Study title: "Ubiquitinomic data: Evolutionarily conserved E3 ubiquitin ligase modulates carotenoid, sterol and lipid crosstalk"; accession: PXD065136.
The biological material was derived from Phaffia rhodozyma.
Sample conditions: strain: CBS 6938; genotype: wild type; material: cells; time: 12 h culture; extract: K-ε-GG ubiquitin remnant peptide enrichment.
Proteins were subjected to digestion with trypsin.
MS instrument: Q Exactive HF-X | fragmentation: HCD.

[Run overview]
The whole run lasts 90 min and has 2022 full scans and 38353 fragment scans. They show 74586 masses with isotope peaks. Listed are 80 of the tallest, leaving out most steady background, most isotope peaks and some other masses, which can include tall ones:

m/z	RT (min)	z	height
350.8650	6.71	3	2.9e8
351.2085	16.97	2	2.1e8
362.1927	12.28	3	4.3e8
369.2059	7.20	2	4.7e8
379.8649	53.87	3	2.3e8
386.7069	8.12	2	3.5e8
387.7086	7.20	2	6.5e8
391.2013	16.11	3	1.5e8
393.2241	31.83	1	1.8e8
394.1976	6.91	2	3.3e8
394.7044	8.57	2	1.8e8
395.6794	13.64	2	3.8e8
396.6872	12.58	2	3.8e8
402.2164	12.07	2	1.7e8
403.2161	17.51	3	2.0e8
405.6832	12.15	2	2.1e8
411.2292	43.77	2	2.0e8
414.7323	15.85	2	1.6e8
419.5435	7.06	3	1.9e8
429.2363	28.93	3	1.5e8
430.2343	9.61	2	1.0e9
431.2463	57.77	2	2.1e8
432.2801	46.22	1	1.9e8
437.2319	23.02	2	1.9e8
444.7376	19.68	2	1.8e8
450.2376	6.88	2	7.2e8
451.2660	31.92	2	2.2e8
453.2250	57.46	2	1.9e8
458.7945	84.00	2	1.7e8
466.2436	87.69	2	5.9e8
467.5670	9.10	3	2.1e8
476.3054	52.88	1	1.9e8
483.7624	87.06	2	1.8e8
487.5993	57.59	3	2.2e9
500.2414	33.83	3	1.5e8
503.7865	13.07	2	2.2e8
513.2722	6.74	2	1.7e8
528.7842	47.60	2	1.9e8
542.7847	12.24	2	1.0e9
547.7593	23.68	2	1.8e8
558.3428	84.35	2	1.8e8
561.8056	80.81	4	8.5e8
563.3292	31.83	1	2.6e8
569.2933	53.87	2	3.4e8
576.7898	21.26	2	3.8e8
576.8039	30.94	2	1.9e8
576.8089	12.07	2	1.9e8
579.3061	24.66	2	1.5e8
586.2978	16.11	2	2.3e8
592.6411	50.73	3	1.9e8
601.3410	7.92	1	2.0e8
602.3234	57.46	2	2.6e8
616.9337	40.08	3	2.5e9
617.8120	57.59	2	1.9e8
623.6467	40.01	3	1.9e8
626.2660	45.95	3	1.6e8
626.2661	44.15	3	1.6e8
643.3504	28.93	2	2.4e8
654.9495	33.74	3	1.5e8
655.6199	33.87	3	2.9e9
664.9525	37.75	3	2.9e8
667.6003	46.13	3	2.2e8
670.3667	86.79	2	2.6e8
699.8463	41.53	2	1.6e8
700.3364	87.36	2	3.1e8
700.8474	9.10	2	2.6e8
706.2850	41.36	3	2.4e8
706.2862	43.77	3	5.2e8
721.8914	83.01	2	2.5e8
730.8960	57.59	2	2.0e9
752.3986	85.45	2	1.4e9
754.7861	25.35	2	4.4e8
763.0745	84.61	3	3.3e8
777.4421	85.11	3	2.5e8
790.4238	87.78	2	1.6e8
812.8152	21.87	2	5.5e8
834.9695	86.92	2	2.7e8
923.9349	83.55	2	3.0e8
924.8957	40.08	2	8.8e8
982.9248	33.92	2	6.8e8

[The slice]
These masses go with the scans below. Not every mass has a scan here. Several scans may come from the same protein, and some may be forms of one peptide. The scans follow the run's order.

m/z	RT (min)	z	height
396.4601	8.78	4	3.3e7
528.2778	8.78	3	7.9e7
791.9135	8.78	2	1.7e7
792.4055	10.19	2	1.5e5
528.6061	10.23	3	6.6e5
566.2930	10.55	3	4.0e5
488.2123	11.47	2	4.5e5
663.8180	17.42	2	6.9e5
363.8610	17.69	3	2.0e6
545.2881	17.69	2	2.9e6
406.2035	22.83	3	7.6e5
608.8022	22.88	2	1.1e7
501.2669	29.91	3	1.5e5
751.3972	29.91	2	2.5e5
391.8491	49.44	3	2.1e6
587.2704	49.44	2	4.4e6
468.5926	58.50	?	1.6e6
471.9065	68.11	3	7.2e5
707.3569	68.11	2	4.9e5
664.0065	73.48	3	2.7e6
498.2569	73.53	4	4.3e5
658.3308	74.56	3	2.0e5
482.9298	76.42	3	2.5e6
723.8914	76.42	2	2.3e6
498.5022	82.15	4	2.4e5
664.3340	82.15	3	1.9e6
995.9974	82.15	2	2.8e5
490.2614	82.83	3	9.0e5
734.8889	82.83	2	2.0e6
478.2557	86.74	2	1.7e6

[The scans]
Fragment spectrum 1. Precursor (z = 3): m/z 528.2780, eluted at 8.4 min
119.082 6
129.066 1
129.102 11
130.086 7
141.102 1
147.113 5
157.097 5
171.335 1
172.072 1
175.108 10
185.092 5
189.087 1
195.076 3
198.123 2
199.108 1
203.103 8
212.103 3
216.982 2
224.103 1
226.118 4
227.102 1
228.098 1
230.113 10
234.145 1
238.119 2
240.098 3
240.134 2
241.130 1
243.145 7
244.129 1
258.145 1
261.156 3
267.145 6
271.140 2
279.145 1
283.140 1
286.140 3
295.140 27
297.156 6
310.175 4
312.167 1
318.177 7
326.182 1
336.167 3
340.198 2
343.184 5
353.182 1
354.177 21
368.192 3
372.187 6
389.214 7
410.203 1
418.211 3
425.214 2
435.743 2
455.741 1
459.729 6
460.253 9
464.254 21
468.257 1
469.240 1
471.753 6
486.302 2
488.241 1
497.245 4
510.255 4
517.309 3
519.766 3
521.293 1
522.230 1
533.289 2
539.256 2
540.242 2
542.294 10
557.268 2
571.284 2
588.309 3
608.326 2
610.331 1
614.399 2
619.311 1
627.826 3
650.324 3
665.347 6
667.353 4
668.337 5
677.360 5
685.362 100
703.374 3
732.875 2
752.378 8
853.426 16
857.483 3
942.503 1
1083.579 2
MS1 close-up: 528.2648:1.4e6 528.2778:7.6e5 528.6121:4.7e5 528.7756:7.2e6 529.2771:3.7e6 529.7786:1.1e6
Assigned peaks: y1-H2O+ (129.102), y1-NH3+ (130.086), y1+ (147.113), b2-H2O+ (212.103), b2+ (230.113), b4-H2O+ (368.192), y4+ (486.302), y10-H2O++ (533.289), y10++ (542.294), y5+ (614.399), y12-NH3++ (619.311), y12++ (627.826), y13++ (677.360), y14-NH3++ (732.875), y8+ (857.483), y10+ (1083.579)
Leading candidate: TQVGNPEGADKPNKK
Certainty: high
Protein: Fructose-bisphosphate aldolase (A0A0F7SJ72, Phaffia rhodozyma)
Probably co-isolated: TTTSGSSSLSK (2+), giving b2+ (203.103), y2+ (234.145), y5+ (521.293), y6+ (608.326), y7+ (665.347), y8+ (752.378), y9+ (853.426)

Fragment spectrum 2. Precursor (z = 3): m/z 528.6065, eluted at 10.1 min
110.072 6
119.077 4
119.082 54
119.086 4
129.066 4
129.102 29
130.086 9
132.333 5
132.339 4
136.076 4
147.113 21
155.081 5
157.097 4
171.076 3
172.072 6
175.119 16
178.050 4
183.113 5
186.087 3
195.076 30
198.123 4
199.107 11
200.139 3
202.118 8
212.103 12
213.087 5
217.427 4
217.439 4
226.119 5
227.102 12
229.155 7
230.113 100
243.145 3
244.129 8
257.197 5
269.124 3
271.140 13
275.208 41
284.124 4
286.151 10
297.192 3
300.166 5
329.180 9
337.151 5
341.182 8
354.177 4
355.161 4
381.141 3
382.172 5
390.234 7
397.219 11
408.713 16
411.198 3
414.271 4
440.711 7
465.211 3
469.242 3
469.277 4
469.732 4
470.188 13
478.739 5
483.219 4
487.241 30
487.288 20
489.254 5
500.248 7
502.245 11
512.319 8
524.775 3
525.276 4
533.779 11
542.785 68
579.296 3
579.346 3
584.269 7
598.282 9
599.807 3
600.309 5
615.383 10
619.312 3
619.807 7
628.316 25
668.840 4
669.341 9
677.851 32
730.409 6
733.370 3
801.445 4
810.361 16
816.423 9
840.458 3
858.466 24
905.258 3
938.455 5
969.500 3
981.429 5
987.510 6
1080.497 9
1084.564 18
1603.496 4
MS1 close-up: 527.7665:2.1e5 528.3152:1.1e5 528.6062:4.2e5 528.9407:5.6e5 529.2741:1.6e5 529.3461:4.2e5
Relative to scan 1, this peptide measures about 0.99 Da heavier. Recurring here: that scan's b2+ and y1+. Shifted by that mass, divided by the ion's charge: that scan's y4+ to 487.288, y5+ to 615.383, y8+ to 858.466, y10+ to 1084.564, y10++ to 542.785.
Assigned peaks: GA internal (129.066), y1-H2O+ (129.102), y1-NH3+ (130.086), y1+ (147.113), VG internal (157.097), GN internal (172.072), PE-CO internal (199.107), a2+ (202.118), b2-H2O+ (212.103), b2-NH3+ (213.087), PE internal (227.102), b2+ (230.113), DK internal (244.129), y2-H2O+ (257.197), GNP internal (269.124), VGN internal (271.140), y2+ (275.208), PEG internal (284.124), b3+ (329.180), DKP internal (341.182), PEGA internal (355.161), y3+ (390.234), y4-H2O+ (469.277), PEGAD internal (470.188), b5-NH3+ (483.219), y4+ (487.288), b5+ (500.248), y10-H2O++ (533.779), y10++ (542.785), PEGADK internal (598.282), y11++ (599.807), y5+ (615.383), y12-H2O++ (619.312), y12-NH3++ (619.807), y12++ (628.316), y13-H2O++ (668.840), y13-NH3++ (669.341), y13++ (677.851), y6+ (730.409), y14-NH3++ (733.370), y7+ (801.445), y8-H2O+ (840.458), y8+ (858.466), y9-H2O+ (969.500), y9+ (987.510), b11-NH3+ (1080.497), y10+ (1084.564)
Leading candidate: TQVGNPEGADKPN(deam)KK
Certainty: very high
Protein: Fructose-bisphosphate aldolase (A0A0F7SJ72, Phaffia rhodozyma)

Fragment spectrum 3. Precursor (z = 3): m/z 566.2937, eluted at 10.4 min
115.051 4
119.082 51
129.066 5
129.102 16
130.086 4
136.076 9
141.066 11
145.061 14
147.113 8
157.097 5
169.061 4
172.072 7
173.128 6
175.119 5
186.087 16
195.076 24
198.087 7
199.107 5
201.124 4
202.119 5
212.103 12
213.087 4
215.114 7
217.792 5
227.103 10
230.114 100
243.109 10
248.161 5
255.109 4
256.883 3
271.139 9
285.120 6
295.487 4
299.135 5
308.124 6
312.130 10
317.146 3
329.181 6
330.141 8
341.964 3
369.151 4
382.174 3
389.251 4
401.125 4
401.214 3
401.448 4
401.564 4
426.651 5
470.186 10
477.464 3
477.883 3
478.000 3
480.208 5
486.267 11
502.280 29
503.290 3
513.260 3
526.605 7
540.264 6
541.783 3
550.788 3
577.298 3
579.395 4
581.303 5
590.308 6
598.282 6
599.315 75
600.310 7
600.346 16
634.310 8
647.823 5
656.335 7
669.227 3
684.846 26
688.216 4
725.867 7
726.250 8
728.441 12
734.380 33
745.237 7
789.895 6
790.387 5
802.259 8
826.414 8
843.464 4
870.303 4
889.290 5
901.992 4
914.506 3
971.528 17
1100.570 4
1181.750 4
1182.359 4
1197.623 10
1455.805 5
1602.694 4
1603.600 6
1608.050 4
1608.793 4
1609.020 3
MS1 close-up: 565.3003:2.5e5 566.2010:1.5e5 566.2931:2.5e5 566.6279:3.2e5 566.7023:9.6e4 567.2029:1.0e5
Against scan 1, this peptide measures about 114.05 Da heavier. Shared peaks include scan 1's b2+ and y1+. Moved by the same mass, divided by the ion's charge: scan 1's y4+ to 600.346, y5+ to 728.441, y8+ to 971.528, y10+ to 1197.623, y10++ to 599.315.
Assigned peaks: GA internal (129.066), y1-H2O+ (129.102), y1-NH3+ (130.086), y1+ (147.113), VG internal (157.097), GN internal (172.072), PE-CO internal (199.107), a2+ (202.119), b2-H2O+ (212.103), b2-NH3+ (213.087), PE internal (227.103), b2+ (230.114), VGN internal (271.139), b3+ (329.181), y2+ (389.251), PEGAD internal (470.186), y8++ (486.267), y3+ (503.290), b11-H2O++ (540.264), y9-H2O++ (541.783), y9++ (550.788), y10-H2O++ (590.308), PEGADK internal (598.282), y10++ (599.315), y4+ (600.346), y11-NH3++ (647.823), y11++ (656.335), y12++ (684.846), y13-NH3++ (725.867), y5+ (728.441), y13++ (734.380), y14-NH3++ (789.895), y6+ (843.464), y7+ (914.506), y8+ (971.528), y9+ (1100.570), y10+ (1197.623)
Leading candidate: TQVGNPEGADKPNK(gg)K
Certainty: very high
Protein: Fructose-bisphosphate aldolase (A0A0F7SJ72, Phaffia rhodozyma)

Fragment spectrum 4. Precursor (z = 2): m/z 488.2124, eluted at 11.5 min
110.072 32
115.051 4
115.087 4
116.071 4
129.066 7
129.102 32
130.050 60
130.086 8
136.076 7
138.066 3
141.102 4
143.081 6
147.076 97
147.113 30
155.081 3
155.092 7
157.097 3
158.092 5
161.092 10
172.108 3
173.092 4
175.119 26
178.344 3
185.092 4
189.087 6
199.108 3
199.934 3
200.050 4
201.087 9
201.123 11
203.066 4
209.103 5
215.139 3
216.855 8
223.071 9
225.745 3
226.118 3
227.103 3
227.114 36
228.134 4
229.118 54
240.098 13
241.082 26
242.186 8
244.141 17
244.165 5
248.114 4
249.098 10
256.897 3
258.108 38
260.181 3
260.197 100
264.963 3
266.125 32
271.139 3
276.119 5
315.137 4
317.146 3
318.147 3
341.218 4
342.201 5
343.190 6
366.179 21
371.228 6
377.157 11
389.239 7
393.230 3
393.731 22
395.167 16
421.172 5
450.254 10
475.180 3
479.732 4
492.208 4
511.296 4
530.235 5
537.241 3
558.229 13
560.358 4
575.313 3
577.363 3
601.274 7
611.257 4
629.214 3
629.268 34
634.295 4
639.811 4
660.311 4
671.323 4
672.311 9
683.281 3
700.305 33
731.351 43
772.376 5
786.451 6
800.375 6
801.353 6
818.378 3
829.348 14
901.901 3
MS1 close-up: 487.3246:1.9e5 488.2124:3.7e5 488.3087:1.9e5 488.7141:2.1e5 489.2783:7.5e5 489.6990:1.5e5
Assigned peaks: imm H (110.072), y1-H2O+ (129.066), y1-NH3+ (130.050), imm Y (136.076), y1+ (147.076), b2-H2O+ (248.114), b2-NH3+ (249.098), y2-H2O+ (258.108), b2+ (266.125), y2+ (276.119), b5++ (315.137), b3-H2O+ (377.157), b3+ (395.167), QEY internal (421.172), QEYA internal (492.208), a4+ (530.235), b4+ (558.229), a5+ (601.274), b5-H2O+ (611.257), b5+ (629.268), a6+ (672.311), b6-NH3+ (683.281), b6+ (700.305), a7+ (801.353), b7+ (829.348)
Leading candidate: HQEYAAEQ
Certainty: very high
Protein: Fructose-bisphosphate aldolase (A0A0F7SJ72, Phaffia rhodozyma)

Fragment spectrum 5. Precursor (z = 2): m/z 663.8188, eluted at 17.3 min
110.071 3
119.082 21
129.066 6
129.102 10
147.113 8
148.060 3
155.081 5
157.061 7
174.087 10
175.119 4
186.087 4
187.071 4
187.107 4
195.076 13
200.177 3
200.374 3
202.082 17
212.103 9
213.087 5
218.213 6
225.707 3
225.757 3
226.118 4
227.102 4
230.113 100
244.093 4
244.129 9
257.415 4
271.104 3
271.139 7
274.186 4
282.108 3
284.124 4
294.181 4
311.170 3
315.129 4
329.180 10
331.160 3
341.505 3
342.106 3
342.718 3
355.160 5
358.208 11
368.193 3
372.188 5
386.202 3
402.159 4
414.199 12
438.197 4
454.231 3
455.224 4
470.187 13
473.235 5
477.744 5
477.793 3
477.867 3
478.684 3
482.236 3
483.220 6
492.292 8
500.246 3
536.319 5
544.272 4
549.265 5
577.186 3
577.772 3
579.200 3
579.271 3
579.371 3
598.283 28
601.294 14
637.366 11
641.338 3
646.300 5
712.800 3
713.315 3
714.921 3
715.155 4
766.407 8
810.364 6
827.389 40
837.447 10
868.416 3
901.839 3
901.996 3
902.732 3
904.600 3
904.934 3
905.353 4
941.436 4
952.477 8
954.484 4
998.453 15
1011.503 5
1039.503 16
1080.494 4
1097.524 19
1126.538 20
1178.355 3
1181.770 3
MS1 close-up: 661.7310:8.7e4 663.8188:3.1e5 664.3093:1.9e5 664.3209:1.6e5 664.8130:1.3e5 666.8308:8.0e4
Compared with scan 1, the neutral mass is about 256.19 Da lighter. Recurring here: scan 1's b2+. Shifted by that mass, divided by the ion's charge: scan 1's y5+ to 358.208 (y3+ here), y8+ to 601.294 (y6+ here), y10+ to 827.389 (y8+ here), y10++ to 414.199 (y8++ here).
Assigned peaks: b2-H2O+ (212.103), b2-NH3+ (213.087), b2+ (230.113), GAD internal (244.093), VGN internal (271.139), PEG internal (284.124), b3-H2O+ (311.170), b3+ (329.180), PEGA internal (355.160), y3+ (358.208), b4-H2O+ (368.193), GADK internal (372.188), b4+ (386.202), y8++ (414.199), y4-H2O+ (455.224), PEGAD internal (470.187), y4+ (473.235), b5-H2O+ (482.236), b5-NH3+ (483.220), b5+ (500.246), y5+ (544.272), b11++ (549.265), PEGADK internal (598.283), y6+ (601.294), y7-NH3+ (713.315), y8-NH3+ (810.364), y8+ (827.389), y9+ (941.436), y10+ (998.453), b11-NH3+ (1080.494), b11+ (1097.524)
Leading candidate: TQVGNPEGADKPN
Certainty: very high
Protein: Fructose-bisphosphate aldolase (A0A0F7SJ72, Phaffia rhodozyma)

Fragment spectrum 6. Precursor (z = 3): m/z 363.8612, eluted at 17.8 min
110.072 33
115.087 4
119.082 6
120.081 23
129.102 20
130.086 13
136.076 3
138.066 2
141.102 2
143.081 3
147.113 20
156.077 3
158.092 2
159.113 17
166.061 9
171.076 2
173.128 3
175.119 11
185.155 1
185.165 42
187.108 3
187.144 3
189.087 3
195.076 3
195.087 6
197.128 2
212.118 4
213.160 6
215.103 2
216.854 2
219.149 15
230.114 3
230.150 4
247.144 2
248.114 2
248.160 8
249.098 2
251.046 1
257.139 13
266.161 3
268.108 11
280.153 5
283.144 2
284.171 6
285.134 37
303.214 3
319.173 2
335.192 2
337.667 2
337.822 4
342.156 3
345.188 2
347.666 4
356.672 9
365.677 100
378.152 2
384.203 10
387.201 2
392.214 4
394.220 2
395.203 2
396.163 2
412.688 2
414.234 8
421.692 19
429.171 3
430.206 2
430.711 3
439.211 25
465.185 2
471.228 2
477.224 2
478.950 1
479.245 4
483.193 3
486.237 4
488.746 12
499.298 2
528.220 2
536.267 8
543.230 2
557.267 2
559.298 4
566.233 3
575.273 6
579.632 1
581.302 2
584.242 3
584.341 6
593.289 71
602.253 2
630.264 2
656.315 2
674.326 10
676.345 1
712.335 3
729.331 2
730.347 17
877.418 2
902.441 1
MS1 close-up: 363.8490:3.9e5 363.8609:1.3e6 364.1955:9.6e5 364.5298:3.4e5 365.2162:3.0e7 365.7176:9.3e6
Assigned peaks: imm H (110.072), imm F (120.081), y1-H2O+ (129.102), y1-NH3+ (130.086), y1+ (147.113), ST-H2O internal (171.076), a2+ (185.165), ST internal (189.087), HG internal (195.087), b2+ (213.160), VF-CO internal (219.149), y2-H2O+ (230.150), VF internal (247.144), y2+ (248.160), FH-CO internal (257.139), FH internal (285.134), y3+ (335.192), FHG internal (342.156), y8-H2O++ (356.672), y8++ (365.677), VFH internal (384.203), y4+ (392.214), y9-H2O++ (430.206), y9++ (439.211), y5+ (479.245), y10++ (488.746), y6+ (536.267), y7-H2O+ (575.273), y7+ (593.289), y8-H2O+ (712.335), y8+ (730.347), y9+ (877.418)
Leading candidate: LVFHGGSGSTK
Certainty: very high
Protein: Fructose-bisphosphate aldolase (A0A0F7SJ72, Phaffia rhodozyma)

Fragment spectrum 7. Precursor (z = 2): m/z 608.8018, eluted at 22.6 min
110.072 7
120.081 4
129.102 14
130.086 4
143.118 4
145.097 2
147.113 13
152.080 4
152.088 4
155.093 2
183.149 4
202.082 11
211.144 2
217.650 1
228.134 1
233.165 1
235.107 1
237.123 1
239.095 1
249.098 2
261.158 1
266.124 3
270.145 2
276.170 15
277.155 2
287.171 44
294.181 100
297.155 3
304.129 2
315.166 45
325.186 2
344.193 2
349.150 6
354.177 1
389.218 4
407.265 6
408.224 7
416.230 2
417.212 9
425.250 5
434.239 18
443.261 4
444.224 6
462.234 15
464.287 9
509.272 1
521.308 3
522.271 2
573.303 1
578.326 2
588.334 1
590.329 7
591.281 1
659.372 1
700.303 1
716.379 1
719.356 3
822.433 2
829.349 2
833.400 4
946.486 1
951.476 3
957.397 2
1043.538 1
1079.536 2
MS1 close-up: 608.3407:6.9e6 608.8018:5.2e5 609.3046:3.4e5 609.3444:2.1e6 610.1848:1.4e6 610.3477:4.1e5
Compared with scan 4, the neutral mass is about 241.18 Da heavier. The peaks in common include that scan's b2+, b6+ and b7+.
Assigned peaks: imm H (110.072), y1-H2O+ (129.102), y1-NH3+ (130.086), y1+ (147.113), b2-NH3+ (249.098), b2+ (266.124), y5+ (588.334), y6+ (659.372), b6+ (700.303), y7+ (822.433), b7+ (829.349), y8+ (951.476), b8+ (957.397), y9+ (1079.536)
Leading candidate: HQEYAAEQLK
Certainty: high
Protein: Fructose-bisphosphate aldolase (A0A0F7SJ72, Phaffia rhodozyma)

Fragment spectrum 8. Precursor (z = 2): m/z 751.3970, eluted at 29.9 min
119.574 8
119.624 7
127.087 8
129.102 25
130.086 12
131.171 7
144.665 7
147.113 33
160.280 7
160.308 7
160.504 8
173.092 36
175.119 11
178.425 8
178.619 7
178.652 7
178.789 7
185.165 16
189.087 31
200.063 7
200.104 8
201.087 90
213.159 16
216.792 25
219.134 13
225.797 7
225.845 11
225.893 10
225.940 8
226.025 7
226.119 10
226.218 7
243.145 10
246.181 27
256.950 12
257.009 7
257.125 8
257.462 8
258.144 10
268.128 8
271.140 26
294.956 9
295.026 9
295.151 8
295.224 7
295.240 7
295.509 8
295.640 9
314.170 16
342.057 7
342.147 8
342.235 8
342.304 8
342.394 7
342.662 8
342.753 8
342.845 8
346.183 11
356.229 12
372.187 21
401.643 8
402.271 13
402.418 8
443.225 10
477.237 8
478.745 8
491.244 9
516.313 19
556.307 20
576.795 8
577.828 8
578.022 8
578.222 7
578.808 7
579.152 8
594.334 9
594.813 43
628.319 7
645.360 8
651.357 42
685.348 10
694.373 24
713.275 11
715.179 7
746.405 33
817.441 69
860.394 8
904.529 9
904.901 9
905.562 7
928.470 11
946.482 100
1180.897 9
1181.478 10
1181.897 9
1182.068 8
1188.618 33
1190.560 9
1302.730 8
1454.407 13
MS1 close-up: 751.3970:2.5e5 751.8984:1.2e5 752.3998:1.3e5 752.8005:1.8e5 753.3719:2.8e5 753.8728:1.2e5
Assigned peaks: y1-H2O+ (129.102), y1-NH3+ (130.086), y1+ (147.113), a2+ (173.092), b2+ (201.087), y2+ (246.181), NGV internal (271.140), b3+ (314.170), IK(gg) internal (356.229), K(gg)E internal (372.187), y4+ (402.271), K(gg)EA internal (443.225), y5+ (516.313), b4+ (556.307), y10++ (594.813), y6+ (645.360), y11++ (651.357), b5+ (685.348), y7+ (746.405), y8+ (817.441), y9-H2O+ (928.470), y9+ (946.482), y10+ (1188.618)
Leading candidate: AEIK(gg)EATENGVVK
Certainty: very high
Protein: Fructose-bisphosphate aldolase (A0A0F7SJ72, Phaffia rhodozyma)

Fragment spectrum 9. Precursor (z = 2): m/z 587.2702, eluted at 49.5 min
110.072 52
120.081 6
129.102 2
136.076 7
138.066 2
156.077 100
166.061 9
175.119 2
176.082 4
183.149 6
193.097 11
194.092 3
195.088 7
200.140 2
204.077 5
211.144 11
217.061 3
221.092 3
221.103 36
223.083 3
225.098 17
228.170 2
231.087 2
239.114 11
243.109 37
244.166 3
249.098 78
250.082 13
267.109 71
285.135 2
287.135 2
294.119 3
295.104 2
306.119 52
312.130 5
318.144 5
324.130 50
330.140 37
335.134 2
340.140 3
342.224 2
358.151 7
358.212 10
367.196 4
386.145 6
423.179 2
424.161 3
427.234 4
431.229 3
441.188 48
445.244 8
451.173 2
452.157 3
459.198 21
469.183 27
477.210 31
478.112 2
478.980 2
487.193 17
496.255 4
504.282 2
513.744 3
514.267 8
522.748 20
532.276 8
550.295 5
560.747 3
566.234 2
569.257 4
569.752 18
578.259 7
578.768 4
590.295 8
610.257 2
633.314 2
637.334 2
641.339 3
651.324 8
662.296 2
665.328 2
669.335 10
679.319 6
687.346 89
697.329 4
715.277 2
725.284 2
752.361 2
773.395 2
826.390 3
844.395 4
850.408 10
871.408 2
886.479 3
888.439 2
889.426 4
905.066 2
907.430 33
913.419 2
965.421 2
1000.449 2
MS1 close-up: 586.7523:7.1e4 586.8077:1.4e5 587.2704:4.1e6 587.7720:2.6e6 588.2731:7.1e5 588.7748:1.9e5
Assigned peaks: imm H (110.072), imm F (120.081), imm Y (136.076), y1-H2O+ (138.066), y1+ (156.077), PL-CO internal (183.149), GY-CO internal (193.097), HG internal (195.088), PL internal (211.144), GY internal (221.092), y2-H2O+ (225.098), a2+ (239.114), y2+ (243.109), b2-H2O+ (249.098), b2+ (267.109), b3-H2O+ (306.119), y3-H2O+ (312.130), GYP internal (318.144), b3+ (324.130), y3+ (330.140), HGY internal (358.151), PLF internal (358.212), GYPL internal (431.229), PLFS internal (445.244), y4-H2O+ (459.198), b4-H2O+ (469.183), y4+ (477.210), b4+ (487.193), y9-H2O++ (513.744), y9++ (522.748), PLFSS internal (532.276), b5-H2O+ (566.234), precursor-H2O++ (578.259), y5+ (590.295), y6-H2O+ (669.335), b6-H2O+ (679.319), y6+ (687.346), b6+ (697.329), b7-H2O+ (826.390), b7+ (844.395), y7+ (850.408), y8-H2O+ (889.426), y8+ (907.430), b8-H2O+ (913.419), b9-H2O+ (1000.449)
Leading candidate: EHGYPLFSSH
Certainty: very high
Protein: Fructose-bisphosphate aldolase (A0A0F7SJ72, Phaffia rhodozyma)

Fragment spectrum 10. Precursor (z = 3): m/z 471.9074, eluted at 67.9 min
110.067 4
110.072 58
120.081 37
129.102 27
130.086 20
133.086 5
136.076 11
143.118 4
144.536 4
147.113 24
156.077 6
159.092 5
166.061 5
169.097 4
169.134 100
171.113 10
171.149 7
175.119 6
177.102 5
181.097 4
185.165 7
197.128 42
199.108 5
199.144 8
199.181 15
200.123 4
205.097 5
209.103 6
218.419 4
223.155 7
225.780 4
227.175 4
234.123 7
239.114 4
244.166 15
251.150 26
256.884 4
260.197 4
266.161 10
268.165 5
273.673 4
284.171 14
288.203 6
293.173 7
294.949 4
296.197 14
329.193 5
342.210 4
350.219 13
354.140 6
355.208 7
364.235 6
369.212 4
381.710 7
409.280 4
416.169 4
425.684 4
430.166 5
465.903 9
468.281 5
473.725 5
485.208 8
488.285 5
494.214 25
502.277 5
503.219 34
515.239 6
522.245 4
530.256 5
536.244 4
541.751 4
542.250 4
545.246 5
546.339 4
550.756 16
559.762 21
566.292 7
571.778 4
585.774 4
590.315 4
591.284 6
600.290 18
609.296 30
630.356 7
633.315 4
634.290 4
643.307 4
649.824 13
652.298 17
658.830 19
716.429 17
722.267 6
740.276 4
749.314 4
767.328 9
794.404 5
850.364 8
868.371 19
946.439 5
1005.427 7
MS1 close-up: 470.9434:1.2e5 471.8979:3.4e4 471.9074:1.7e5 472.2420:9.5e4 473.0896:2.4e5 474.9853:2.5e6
Assigned peaks: imm H (110.072), y1-H2O+ (129.102), y1-NH3+ (130.086), y1+ (147.113), a2+ (169.134), VV-CO internal (171.149), b2+ (197.128), VV internal (199.144), AH internal (209.103), LH-CO internal (223.155), HT internal (239.114), LH internal (251.150), y2-H2O+ (266.161), b5++ (273.673), y2+ (284.171), b3+ (296.197), VLH internal (350.219), HTD internal (354.140), y3+ (355.208), b7++ (381.710), b4+ (409.280), y7-H2O++ (425.684), precursor-H2O+++ (465.903), y8-H2O++ (494.214), y8++ (503.219), y4+ (515.239), b9++ (530.256), b5+ (546.339), y9-H2O++ (550.756), y9++ (559.762), y10-H2O++ (600.290), y10++ (609.296), y11-H2O++ (649.824), y5+ (652.298), y11++ (658.830), y6-H2O+ (749.314), y6+ (767.328), y7-H2O+ (850.364), y7+ (868.371), y8+ (1005.427)
Leading candidate: PVVLHTDHC(cam)AHK
Certainty: very high
Protein: Fructose-bisphosphate aldolase (A0A0F7SJ72, Phaffia rhodozyma)

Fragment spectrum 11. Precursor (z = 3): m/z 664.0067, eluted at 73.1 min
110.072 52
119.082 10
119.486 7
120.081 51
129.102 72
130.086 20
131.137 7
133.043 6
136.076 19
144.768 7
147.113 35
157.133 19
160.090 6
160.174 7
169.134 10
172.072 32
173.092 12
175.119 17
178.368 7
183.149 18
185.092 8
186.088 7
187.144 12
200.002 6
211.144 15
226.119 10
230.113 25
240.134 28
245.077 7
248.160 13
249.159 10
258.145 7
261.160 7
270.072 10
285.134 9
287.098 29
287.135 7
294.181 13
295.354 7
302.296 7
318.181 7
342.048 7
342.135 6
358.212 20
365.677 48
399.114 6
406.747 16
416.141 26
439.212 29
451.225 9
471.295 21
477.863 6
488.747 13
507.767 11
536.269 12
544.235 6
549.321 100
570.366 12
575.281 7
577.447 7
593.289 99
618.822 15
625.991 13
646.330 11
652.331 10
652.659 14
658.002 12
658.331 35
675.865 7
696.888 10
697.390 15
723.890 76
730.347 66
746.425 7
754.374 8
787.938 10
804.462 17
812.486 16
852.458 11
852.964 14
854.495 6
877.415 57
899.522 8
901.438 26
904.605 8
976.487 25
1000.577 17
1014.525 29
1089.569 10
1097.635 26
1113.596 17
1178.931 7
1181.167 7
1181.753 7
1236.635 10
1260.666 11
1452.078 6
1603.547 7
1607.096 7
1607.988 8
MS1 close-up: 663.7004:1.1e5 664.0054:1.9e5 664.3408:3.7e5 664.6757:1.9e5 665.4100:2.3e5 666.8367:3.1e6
Compared with scan 6, the neutral mass is about 900.44 Da heavier. Shared peaks include scan 6's y2+, y6+, y7+, y8+, y8++, y9+, y9++ and y10++. Moved by the same mass: scan 6's b2+ to 1113.596 (b10+ here).
Assigned peaks: imm H (110.072), imm F (120.081), y1-H2O+ (129.102), y1-NH3+ (130.086), y1+ (147.113), b2+ (172.072), PL-CO internal (183.149), PL internal (211.144), EK-H2O internal (240.134), DE internal (245.077), y2+ (248.160), EK internal (258.145), LF internal (261.160), b3-NH3+ (270.072), FH internal (285.134), b3+ (287.098), PLF internal (358.212), y8++ (365.677), b4-NH3+ (399.114), b4+ (416.141), y9++ (439.212), b8++ (451.225), PLFL internal (471.295), y10++ (488.747), b9++ (507.767), y6+ (536.269), b5+ (544.235), PLFLV internal (570.366), y7-H2O+ (575.281), y7+ (593.289), y12++ (618.822), y18+++ (625.991), precursor-H2O+++ (658.002), precursor-NH3+++ (658.331), y14++ (723.890), y8+ (730.347), b7+ (754.374), y15++ (787.938), y16++ (852.458), y16++ isotope (852.964), y9+ (877.415), b8+ (901.438), y10+ (976.487), b9+ (1014.525), y11+ (1089.569), b10+ (1113.596), y12+ (1236.635), b11+ (1260.666)
Leading candidate: NGDEKPLFLVFHGGSGSTK
Certainty: very high
Protein: Fructose-bisphosphate aldolase (A0A0F7SJ72, Phaffia rhodozyma)

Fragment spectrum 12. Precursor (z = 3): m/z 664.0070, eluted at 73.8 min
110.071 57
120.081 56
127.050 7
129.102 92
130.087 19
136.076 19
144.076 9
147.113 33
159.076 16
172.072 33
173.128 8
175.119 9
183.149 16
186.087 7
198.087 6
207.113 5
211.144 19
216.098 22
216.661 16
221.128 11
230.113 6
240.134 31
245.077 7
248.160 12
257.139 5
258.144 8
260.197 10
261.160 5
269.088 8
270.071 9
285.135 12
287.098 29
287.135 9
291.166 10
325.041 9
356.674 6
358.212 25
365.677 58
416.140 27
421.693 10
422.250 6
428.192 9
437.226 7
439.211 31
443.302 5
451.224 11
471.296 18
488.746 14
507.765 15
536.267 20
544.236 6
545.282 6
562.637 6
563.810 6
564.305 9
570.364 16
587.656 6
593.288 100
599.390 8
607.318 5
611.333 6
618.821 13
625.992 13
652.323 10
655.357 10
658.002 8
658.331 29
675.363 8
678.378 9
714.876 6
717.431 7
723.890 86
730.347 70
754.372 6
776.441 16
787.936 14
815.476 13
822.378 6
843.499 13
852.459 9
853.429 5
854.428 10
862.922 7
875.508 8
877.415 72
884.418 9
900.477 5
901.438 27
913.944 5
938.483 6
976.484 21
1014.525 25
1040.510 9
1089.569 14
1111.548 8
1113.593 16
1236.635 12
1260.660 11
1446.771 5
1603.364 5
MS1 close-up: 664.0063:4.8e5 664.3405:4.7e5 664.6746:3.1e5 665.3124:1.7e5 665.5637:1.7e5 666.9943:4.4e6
The same precursor as scan 11. The peaks in common include scan 11's y10++, y11+, y12+, y12++, y14++, y15++, y16++ and y18+++.
Assigned peaks: imm H (110.071), imm F (120.081), y1-H2O+ (129.102), y1-NH3+ (130.087), a2+ (144.076), y1+ (147.113), b2+ (172.072), PL-CO internal (183.149), PL internal (211.144), EK-H2O internal (240.134), DE internal (245.077), y2+ (248.160), FH-CO internal (257.139), EK internal (258.144), LF internal (261.160), b3-H2O+ (269.088), b3-NH3+ (270.071), FH internal (285.135), b3+ (287.098), y8-H2O++ (356.674), PLF internal (358.212), y8++ (365.677), b4+ (416.140), y9++ (439.211), b8++ (451.224), PLFL internal (471.296), y10++ (488.746), b9++ (507.765), y6+ (536.267), b5+ (544.236), y11++ (545.282), PLFLV internal (570.364), y7+ (593.288), y12++ (618.821), y18+++ (625.992), precursor-H2O+++ (658.002), precursor-NH3+++ (658.331), y13++ (675.363), PLFLVF internal (717.431), y14++ (723.890), y8+ (730.347), b7+ (754.372), y15++ (787.936), y16++ (852.459), b17-H2O++ (862.922), y9+ (877.415), b8-NH3+ (884.418), b8+ (901.438), b18-NH3++ (913.944), y18++ (938.483), y10+ (976.484), b9+ (1014.525), y11+ (1089.569), b10+ (1113.593), y12+ (1236.635), b11+ (1260.660), y14+ (1446.771)
Leading candidate: NGDEKPLFLVFHGGSGSTK
Certainty: very high
Protein: Fructose-bisphosphate aldolase (A0A0F7SJ72, Phaffia rhodozyma)

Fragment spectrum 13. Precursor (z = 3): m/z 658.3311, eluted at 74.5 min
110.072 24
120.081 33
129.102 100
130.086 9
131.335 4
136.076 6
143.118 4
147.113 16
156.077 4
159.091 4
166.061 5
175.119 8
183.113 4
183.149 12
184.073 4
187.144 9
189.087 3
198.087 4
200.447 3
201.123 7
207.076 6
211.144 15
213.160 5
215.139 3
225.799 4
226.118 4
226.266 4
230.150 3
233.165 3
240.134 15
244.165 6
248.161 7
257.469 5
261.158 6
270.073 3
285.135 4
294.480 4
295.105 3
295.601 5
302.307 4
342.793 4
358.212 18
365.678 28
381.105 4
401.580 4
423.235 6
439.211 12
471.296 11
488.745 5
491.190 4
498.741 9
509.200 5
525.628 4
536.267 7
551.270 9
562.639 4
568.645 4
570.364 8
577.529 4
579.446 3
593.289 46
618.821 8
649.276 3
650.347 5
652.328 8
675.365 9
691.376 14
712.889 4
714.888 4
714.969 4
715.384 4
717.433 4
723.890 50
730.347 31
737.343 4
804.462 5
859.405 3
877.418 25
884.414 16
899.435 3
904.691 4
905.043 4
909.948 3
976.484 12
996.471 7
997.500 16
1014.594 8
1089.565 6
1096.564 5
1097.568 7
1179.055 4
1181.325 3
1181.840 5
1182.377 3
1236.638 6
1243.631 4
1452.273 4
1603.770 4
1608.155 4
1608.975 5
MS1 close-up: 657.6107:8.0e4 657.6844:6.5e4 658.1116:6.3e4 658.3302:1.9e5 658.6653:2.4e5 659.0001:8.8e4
Against scan 11, this peptide measures about 17.03 Da lighter. Shared peaks include scan 11's y9+, y9++, y10+, y10++, y11+, y12+, y12++ and y14++. Moved by the same mass: that scan's b3+ to 270.073, b7+ to 737.343, b8+ to 884.414, b9+ to 997.500, b10+ to 1096.564.
Assigned peaks: imm H (110.072), imm F (120.081), y1-H2O+ (129.102), y1-NH3+ (130.086), y1+ (147.113), PL-CO internal (183.149), ST internal (189.087), PL internal (211.144), LV internal (213.160), y2-H2O+ (230.150), LF-CO internal (233.165), y2+ (248.161), LF internal (261.158), b3+ (270.073), FH internal (285.135), PLF internal (358.212), y8++ (365.678), b4-H2O+ (381.105), y9++ (439.211), PLFL internal (471.296), y10++ (488.745), b5-H2O+ (509.200), y6+ (536.267), y16+++ (568.645), PLFLV internal (570.364), y7+ (593.289), y12++ (618.821), precursor-H2O+++ (652.328), y13++ (675.365), y14-H2O++ (714.888), y14-NH3++ (715.384), PLFLVF internal (717.433), y14++ (723.890), y8+ (730.347), b7+ (737.343), y9-H2O+ (859.405), y9+ (877.418), b8+ (884.414), y10+ (976.484), b9+ (997.500), y11+ (1089.565), b10+ (1096.564), b10+ isotope (1097.568), y12+ (1236.638), b11+ (1243.631)
Leading candidate: N(-nh3)GDEKPLFLVFHGGSGSTK
Certainty: moderate
Protein: Fructose-bisphosphate aldolase (A0A0F7SJ72, Phaffia rhodozyma), if the peptide is right

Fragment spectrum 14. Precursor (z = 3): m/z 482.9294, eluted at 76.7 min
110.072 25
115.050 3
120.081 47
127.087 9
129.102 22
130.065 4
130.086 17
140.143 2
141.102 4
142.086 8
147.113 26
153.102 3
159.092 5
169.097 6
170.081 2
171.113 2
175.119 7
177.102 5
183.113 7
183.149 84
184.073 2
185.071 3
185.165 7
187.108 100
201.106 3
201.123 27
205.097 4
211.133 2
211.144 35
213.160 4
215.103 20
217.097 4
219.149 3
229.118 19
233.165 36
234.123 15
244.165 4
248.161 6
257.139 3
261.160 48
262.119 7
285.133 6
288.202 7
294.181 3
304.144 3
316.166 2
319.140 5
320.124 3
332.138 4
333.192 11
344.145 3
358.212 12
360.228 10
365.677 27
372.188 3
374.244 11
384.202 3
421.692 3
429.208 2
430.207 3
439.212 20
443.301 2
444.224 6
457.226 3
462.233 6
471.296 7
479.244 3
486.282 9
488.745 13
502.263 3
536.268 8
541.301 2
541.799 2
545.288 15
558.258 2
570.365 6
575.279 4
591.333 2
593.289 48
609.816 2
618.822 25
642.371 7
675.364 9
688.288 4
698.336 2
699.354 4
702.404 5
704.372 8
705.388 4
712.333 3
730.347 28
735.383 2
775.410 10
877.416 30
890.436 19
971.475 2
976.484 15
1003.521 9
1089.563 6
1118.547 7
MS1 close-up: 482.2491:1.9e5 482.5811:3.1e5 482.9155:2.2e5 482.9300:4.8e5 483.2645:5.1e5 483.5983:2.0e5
Relative to scan 6, the neutral mass is about 357.20 Da heavier. Shared peaks include that scan's y5+, y6+, y7+, y8+, y8++, y9+, y9++ and y10++. Moved by the same mass: that scan's b2+ to 570.365 (b5+ here).
Assigned peaks: imm H (110.072), GG internal (115.050), imm F (120.081), y1-H2O+ (129.102), y1-NH3+ (130.086), y1+ (147.113), a2+ (183.149), LV-CO internal (185.165), b2+ (211.144), LV internal (213.160), LF-CO internal (233.165), y2+ (248.161), FH-CO internal (257.139), LF internal (261.160), FH internal (285.133), b3+ (358.212), FLV internal (360.228), y8++ (365.677), LFL internal (374.244), VFH internal (384.202), y9-H2O++ (430.207), y9++ (439.212), a4+ (443.301), b4+ (471.296), y5+ (479.244), y10++ (488.745), y6+ (536.268), y11++ (545.288), b5+ (570.365), y7-H2O+ (575.279), y7+ (593.289), y12-H2O++ (609.816), y12++ (618.822), y13++ (675.364), y8-H2O+ (712.333), y8+ (730.347), y9+ (877.416), y10+ (976.484), y11+ (1089.563)
Leading candidate: PLFLVFHGGSGSTK
Certainty: very high
Protein: Fructose-bisphosphate aldolase (A0A0F7SJ72, Phaffia rhodozyma)

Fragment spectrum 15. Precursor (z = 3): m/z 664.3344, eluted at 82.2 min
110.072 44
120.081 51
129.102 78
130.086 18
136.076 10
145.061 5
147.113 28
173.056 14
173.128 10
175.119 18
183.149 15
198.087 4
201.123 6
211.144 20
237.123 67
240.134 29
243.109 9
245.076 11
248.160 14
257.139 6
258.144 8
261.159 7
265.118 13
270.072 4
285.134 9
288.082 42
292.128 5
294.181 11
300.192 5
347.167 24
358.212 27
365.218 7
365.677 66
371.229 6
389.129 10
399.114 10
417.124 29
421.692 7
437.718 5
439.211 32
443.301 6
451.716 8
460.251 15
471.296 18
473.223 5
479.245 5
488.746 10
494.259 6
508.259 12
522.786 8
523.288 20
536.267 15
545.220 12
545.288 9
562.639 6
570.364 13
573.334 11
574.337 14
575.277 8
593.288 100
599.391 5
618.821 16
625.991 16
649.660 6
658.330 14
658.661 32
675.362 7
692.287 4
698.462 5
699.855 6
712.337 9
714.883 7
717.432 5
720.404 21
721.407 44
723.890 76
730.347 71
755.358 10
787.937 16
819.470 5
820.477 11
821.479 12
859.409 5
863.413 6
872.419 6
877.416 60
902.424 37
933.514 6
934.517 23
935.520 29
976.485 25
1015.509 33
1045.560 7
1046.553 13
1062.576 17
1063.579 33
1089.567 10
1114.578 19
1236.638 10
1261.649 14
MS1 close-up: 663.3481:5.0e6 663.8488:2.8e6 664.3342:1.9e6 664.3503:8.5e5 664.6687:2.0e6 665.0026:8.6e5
Against scan 12, the neutral mass is about 0.98 Da heavier. Shared peaks include scan 12's y11+, y11++, y12+, y12++, y13++, y14++, y15++ and y18+++. Shifted by that mass: scan 12's b2+ to 173.056, b3+ to 288.082, b4+ to 417.124, b5+ to 545.220, b7+ to 755.358.
Assigned peaks: imm H (110.072), imm F (120.081), y1-H2O+ (129.102), y1-NH3+ (130.086), a2+ (145.061), y1+ (147.113), b2+ (173.056), PL-CO internal (183.149), PL internal (211.144), EK-H2O internal (240.134), DE internal (245.076), y2+ (248.160), FH-CO internal (257.139), EK internal (258.144), LF internal (261.159), b3-H2O+ (270.072), FH internal (285.134), b3+ (288.082), PLF internal (358.212), y8++ (365.677), a4+ (389.129), b4-H2O+ (399.114), b4+ (417.124), y9++ (439.211), b8++ (451.716), PLFL internal (471.296), y5+ (479.245), y10++ (488.746), b9++ (508.259), y6+ (536.267), b5+ (545.220), y11++ (545.288), PLFLV internal (570.364), y7-H2O+ (575.277), y7+ (593.288), y12++ (618.821), y18+++ (625.991), precursor-H2O+++ (658.330), precursor-NH3+++ (658.661), y13++ (675.362), b12++ (699.855), y8-H2O+ (712.337), y14-H2O++ (714.883), PLFLVF internal (717.432), y14++ (723.890), y8+ (730.347), b7+ (755.358), y15++ (787.937), y9-H2O+ (859.409), b17-H2O++ (863.413), b17++ (872.419), y9+ (877.416), b8+ (902.424), y10+ (976.485), b9+ (1015.509), y11+ (1089.567), b10+ (1114.578), y12+ (1236.638), b11+ (1261.649)
Leading candidate: N(deam)GDEKPLFLVFHGGSGSTK
Certainty: very high
Protein: Fructose-bisphosphate aldolase (A0A0F7SJ72, Phaffia rhodozyma)

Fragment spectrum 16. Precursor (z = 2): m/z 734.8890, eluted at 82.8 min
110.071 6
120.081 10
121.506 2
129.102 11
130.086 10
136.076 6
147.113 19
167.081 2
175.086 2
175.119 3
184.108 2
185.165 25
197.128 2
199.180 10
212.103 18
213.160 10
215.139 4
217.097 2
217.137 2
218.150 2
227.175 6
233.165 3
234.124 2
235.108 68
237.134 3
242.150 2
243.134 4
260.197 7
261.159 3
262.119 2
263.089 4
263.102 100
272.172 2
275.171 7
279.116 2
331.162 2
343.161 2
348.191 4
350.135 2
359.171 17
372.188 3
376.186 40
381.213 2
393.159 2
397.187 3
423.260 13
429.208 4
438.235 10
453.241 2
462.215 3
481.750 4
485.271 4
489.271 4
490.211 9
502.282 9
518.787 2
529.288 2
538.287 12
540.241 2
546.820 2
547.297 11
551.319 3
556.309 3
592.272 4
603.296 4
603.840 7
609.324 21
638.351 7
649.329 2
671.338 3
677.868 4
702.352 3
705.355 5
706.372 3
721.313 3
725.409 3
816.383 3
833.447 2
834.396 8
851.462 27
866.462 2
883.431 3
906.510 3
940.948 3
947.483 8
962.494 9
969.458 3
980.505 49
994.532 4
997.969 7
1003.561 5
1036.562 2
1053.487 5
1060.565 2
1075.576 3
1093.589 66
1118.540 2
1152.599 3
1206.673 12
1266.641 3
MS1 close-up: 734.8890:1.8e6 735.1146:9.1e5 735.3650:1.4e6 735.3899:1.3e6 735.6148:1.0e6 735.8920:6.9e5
Assigned peaks: imm F (120.081), y1-H2O+ (129.102), y1-NH3+ (130.086), imm Y (136.076), y1+ (147.113), IL-CO internal (199.180), LE-CO internal (215.139), IL internal (227.175), FI-CO internal (233.165), a2+ (235.108), LE internal (243.134), y2+ (260.197), FI internal (261.159), b2+ (263.102), a3+ (348.191), ADY internal (350.135), EK(gg) internal (372.188), b3+ (376.186), y3+ (423.260), K(gg)AD internal (429.208), y7-H2O++ (481.750), LEK(gg) internal (485.271), b4+ (489.271), y4+ (538.287), y8++ (547.297), LEK(gg)A internal (556.309), K(gg)ADY internal (592.272), y9++ (603.840), y5+ (609.324), y6-H2O+ (833.447), y6+ (851.462), y7-H2O+ (962.494), y7+ (980.505), y8-H2O+ (1075.576), y8+ (1093.589), y9+ (1206.673)
Leading candidate: DFILEK(gg)ADYLK
Certainty: very high
Protein: Fructose-bisphosphate aldolase (A0A0F7SJ72, Phaffia rhodozyma)

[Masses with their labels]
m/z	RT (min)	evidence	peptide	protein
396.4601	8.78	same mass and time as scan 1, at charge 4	TQVGNPEGADKPNKK	Fructose-bisphosphate aldolase (A0A0F7SJ72)
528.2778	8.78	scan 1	TQVGNPEGADKPNKK	Fructose-bisphosphate aldolase (A0A0F7SJ72)
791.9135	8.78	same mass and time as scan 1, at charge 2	TQVGNPEGADKPNKK	Fructose-bisphosphate aldolase (A0A0F7SJ72)
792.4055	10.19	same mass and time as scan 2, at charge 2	TQVGNPEGADKPN(deam)KK	Fructose-bisphosphate aldolase (A0A0F7SJ72)
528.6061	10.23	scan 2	TQVGNPEGADKPN(deam)KK	Fructose-bisphosphate aldolase (A0A0F7SJ72)
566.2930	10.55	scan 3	TQVGNPEGADKPNK(gg)K	Fructose-bisphosphate aldolase (A0A0F7SJ72)
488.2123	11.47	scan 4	HQEYAAEQ	Fructose-bisphosphate aldolase (A0A0F7SJ72)
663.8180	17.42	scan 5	TQVGNPEGADKPN	Fructose-bisphosphate aldolase (A0A0F7SJ72)
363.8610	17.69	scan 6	LVFHGGSGSTK	Fructose-bisphosphate aldolase (A0A0F7SJ72)
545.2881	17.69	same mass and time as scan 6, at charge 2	LVFHGGSGSTK	Fructose-bisphosphate aldolase (A0A0F7SJ72)
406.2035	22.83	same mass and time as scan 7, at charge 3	HQEYAAEQLK	Fructose-bisphosphate aldolase (A0A0F7SJ72)
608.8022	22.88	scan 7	HQEYAAEQLK	Fructose-bisphosphate aldolase (A0A0F7SJ72)
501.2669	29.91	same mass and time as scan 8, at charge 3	AEIK(gg)EATENGVVK	Fructose-bisphosphate aldolase (A0A0F7SJ72)
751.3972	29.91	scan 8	AEIK(gg)EATENGVVK	Fructose-bisphosphate aldolase (A0A0F7SJ72)
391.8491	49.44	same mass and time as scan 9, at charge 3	EHGYPLFSSH	Fructose-bisphosphate aldolase (A0A0F7SJ72)
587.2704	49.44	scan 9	EHGYPLFSSH	Fructose-bisphosphate aldolase (A0A0F7SJ72)
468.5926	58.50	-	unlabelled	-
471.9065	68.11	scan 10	PVVLHTDHC(cam)AHK	Fructose-bisphosphate aldolase (A0A0F7SJ72)
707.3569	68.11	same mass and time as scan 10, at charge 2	PVVLHTDHC(cam)AHK	Fructose-bisphosphate aldolase (A0A0F7SJ72)
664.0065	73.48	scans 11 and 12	NGDEKPLFLVFHGGSGSTK	Fructose-bisphosphate aldolase (A0A0F7SJ72)
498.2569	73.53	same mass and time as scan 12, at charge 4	NGDEKPLFLVFHGGSGSTK	Fructose-bisphosphate aldolase (A0A0F7SJ72)
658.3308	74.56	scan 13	N(-nh3)GDEKPLFLVFHGGSGSTK (uncertain)	Fructose-bisphosphate aldolase (A0A0F7SJ72), if the peptide is right
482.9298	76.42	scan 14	PLFLVFHGGSGSTK	Fructose-bisphosphate aldolase (A0A0F7SJ72)
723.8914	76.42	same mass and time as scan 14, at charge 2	PLFLVFHGGSGSTK	Fructose-bisphosphate aldolase (A0A0F7SJ72)
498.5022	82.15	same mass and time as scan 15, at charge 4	N(deam)GDEKPLFLVFHGGSGSTK	Fructose-bisphosphate aldolase (A0A0F7SJ72)
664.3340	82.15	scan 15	N(deam)GDEKPLFLVFHGGSGSTK	Fructose-bisphosphate aldolase (A0A0F7SJ72)
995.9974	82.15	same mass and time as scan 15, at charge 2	N(deam)GDEKPLFLVFHGGSGSTK	Fructose-bisphosphate aldolase (A0A0F7SJ72)
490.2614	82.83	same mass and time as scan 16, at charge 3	DFILEK(gg)ADYLK	Fructose-bisphosphate aldolase (A0A0F7SJ72)
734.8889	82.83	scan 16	DFILEK(gg)ADYLK	Fructose-bisphosphate aldolase (A0A0F7SJ72)
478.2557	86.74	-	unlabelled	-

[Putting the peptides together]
- Scans 1, 2, 3, 4, 5, 6, 7, 8, 9, 10, 11, 12, 14, 15 and 16: 11 peptides of Fructose-bisphosphate aldolase (A0A0F7SJ72, Phaffia rhodozyma). These scans cover residues 104-115, 133-142, 245-286 and 303-328 of its 360 residues. Scan 13 may belong here too.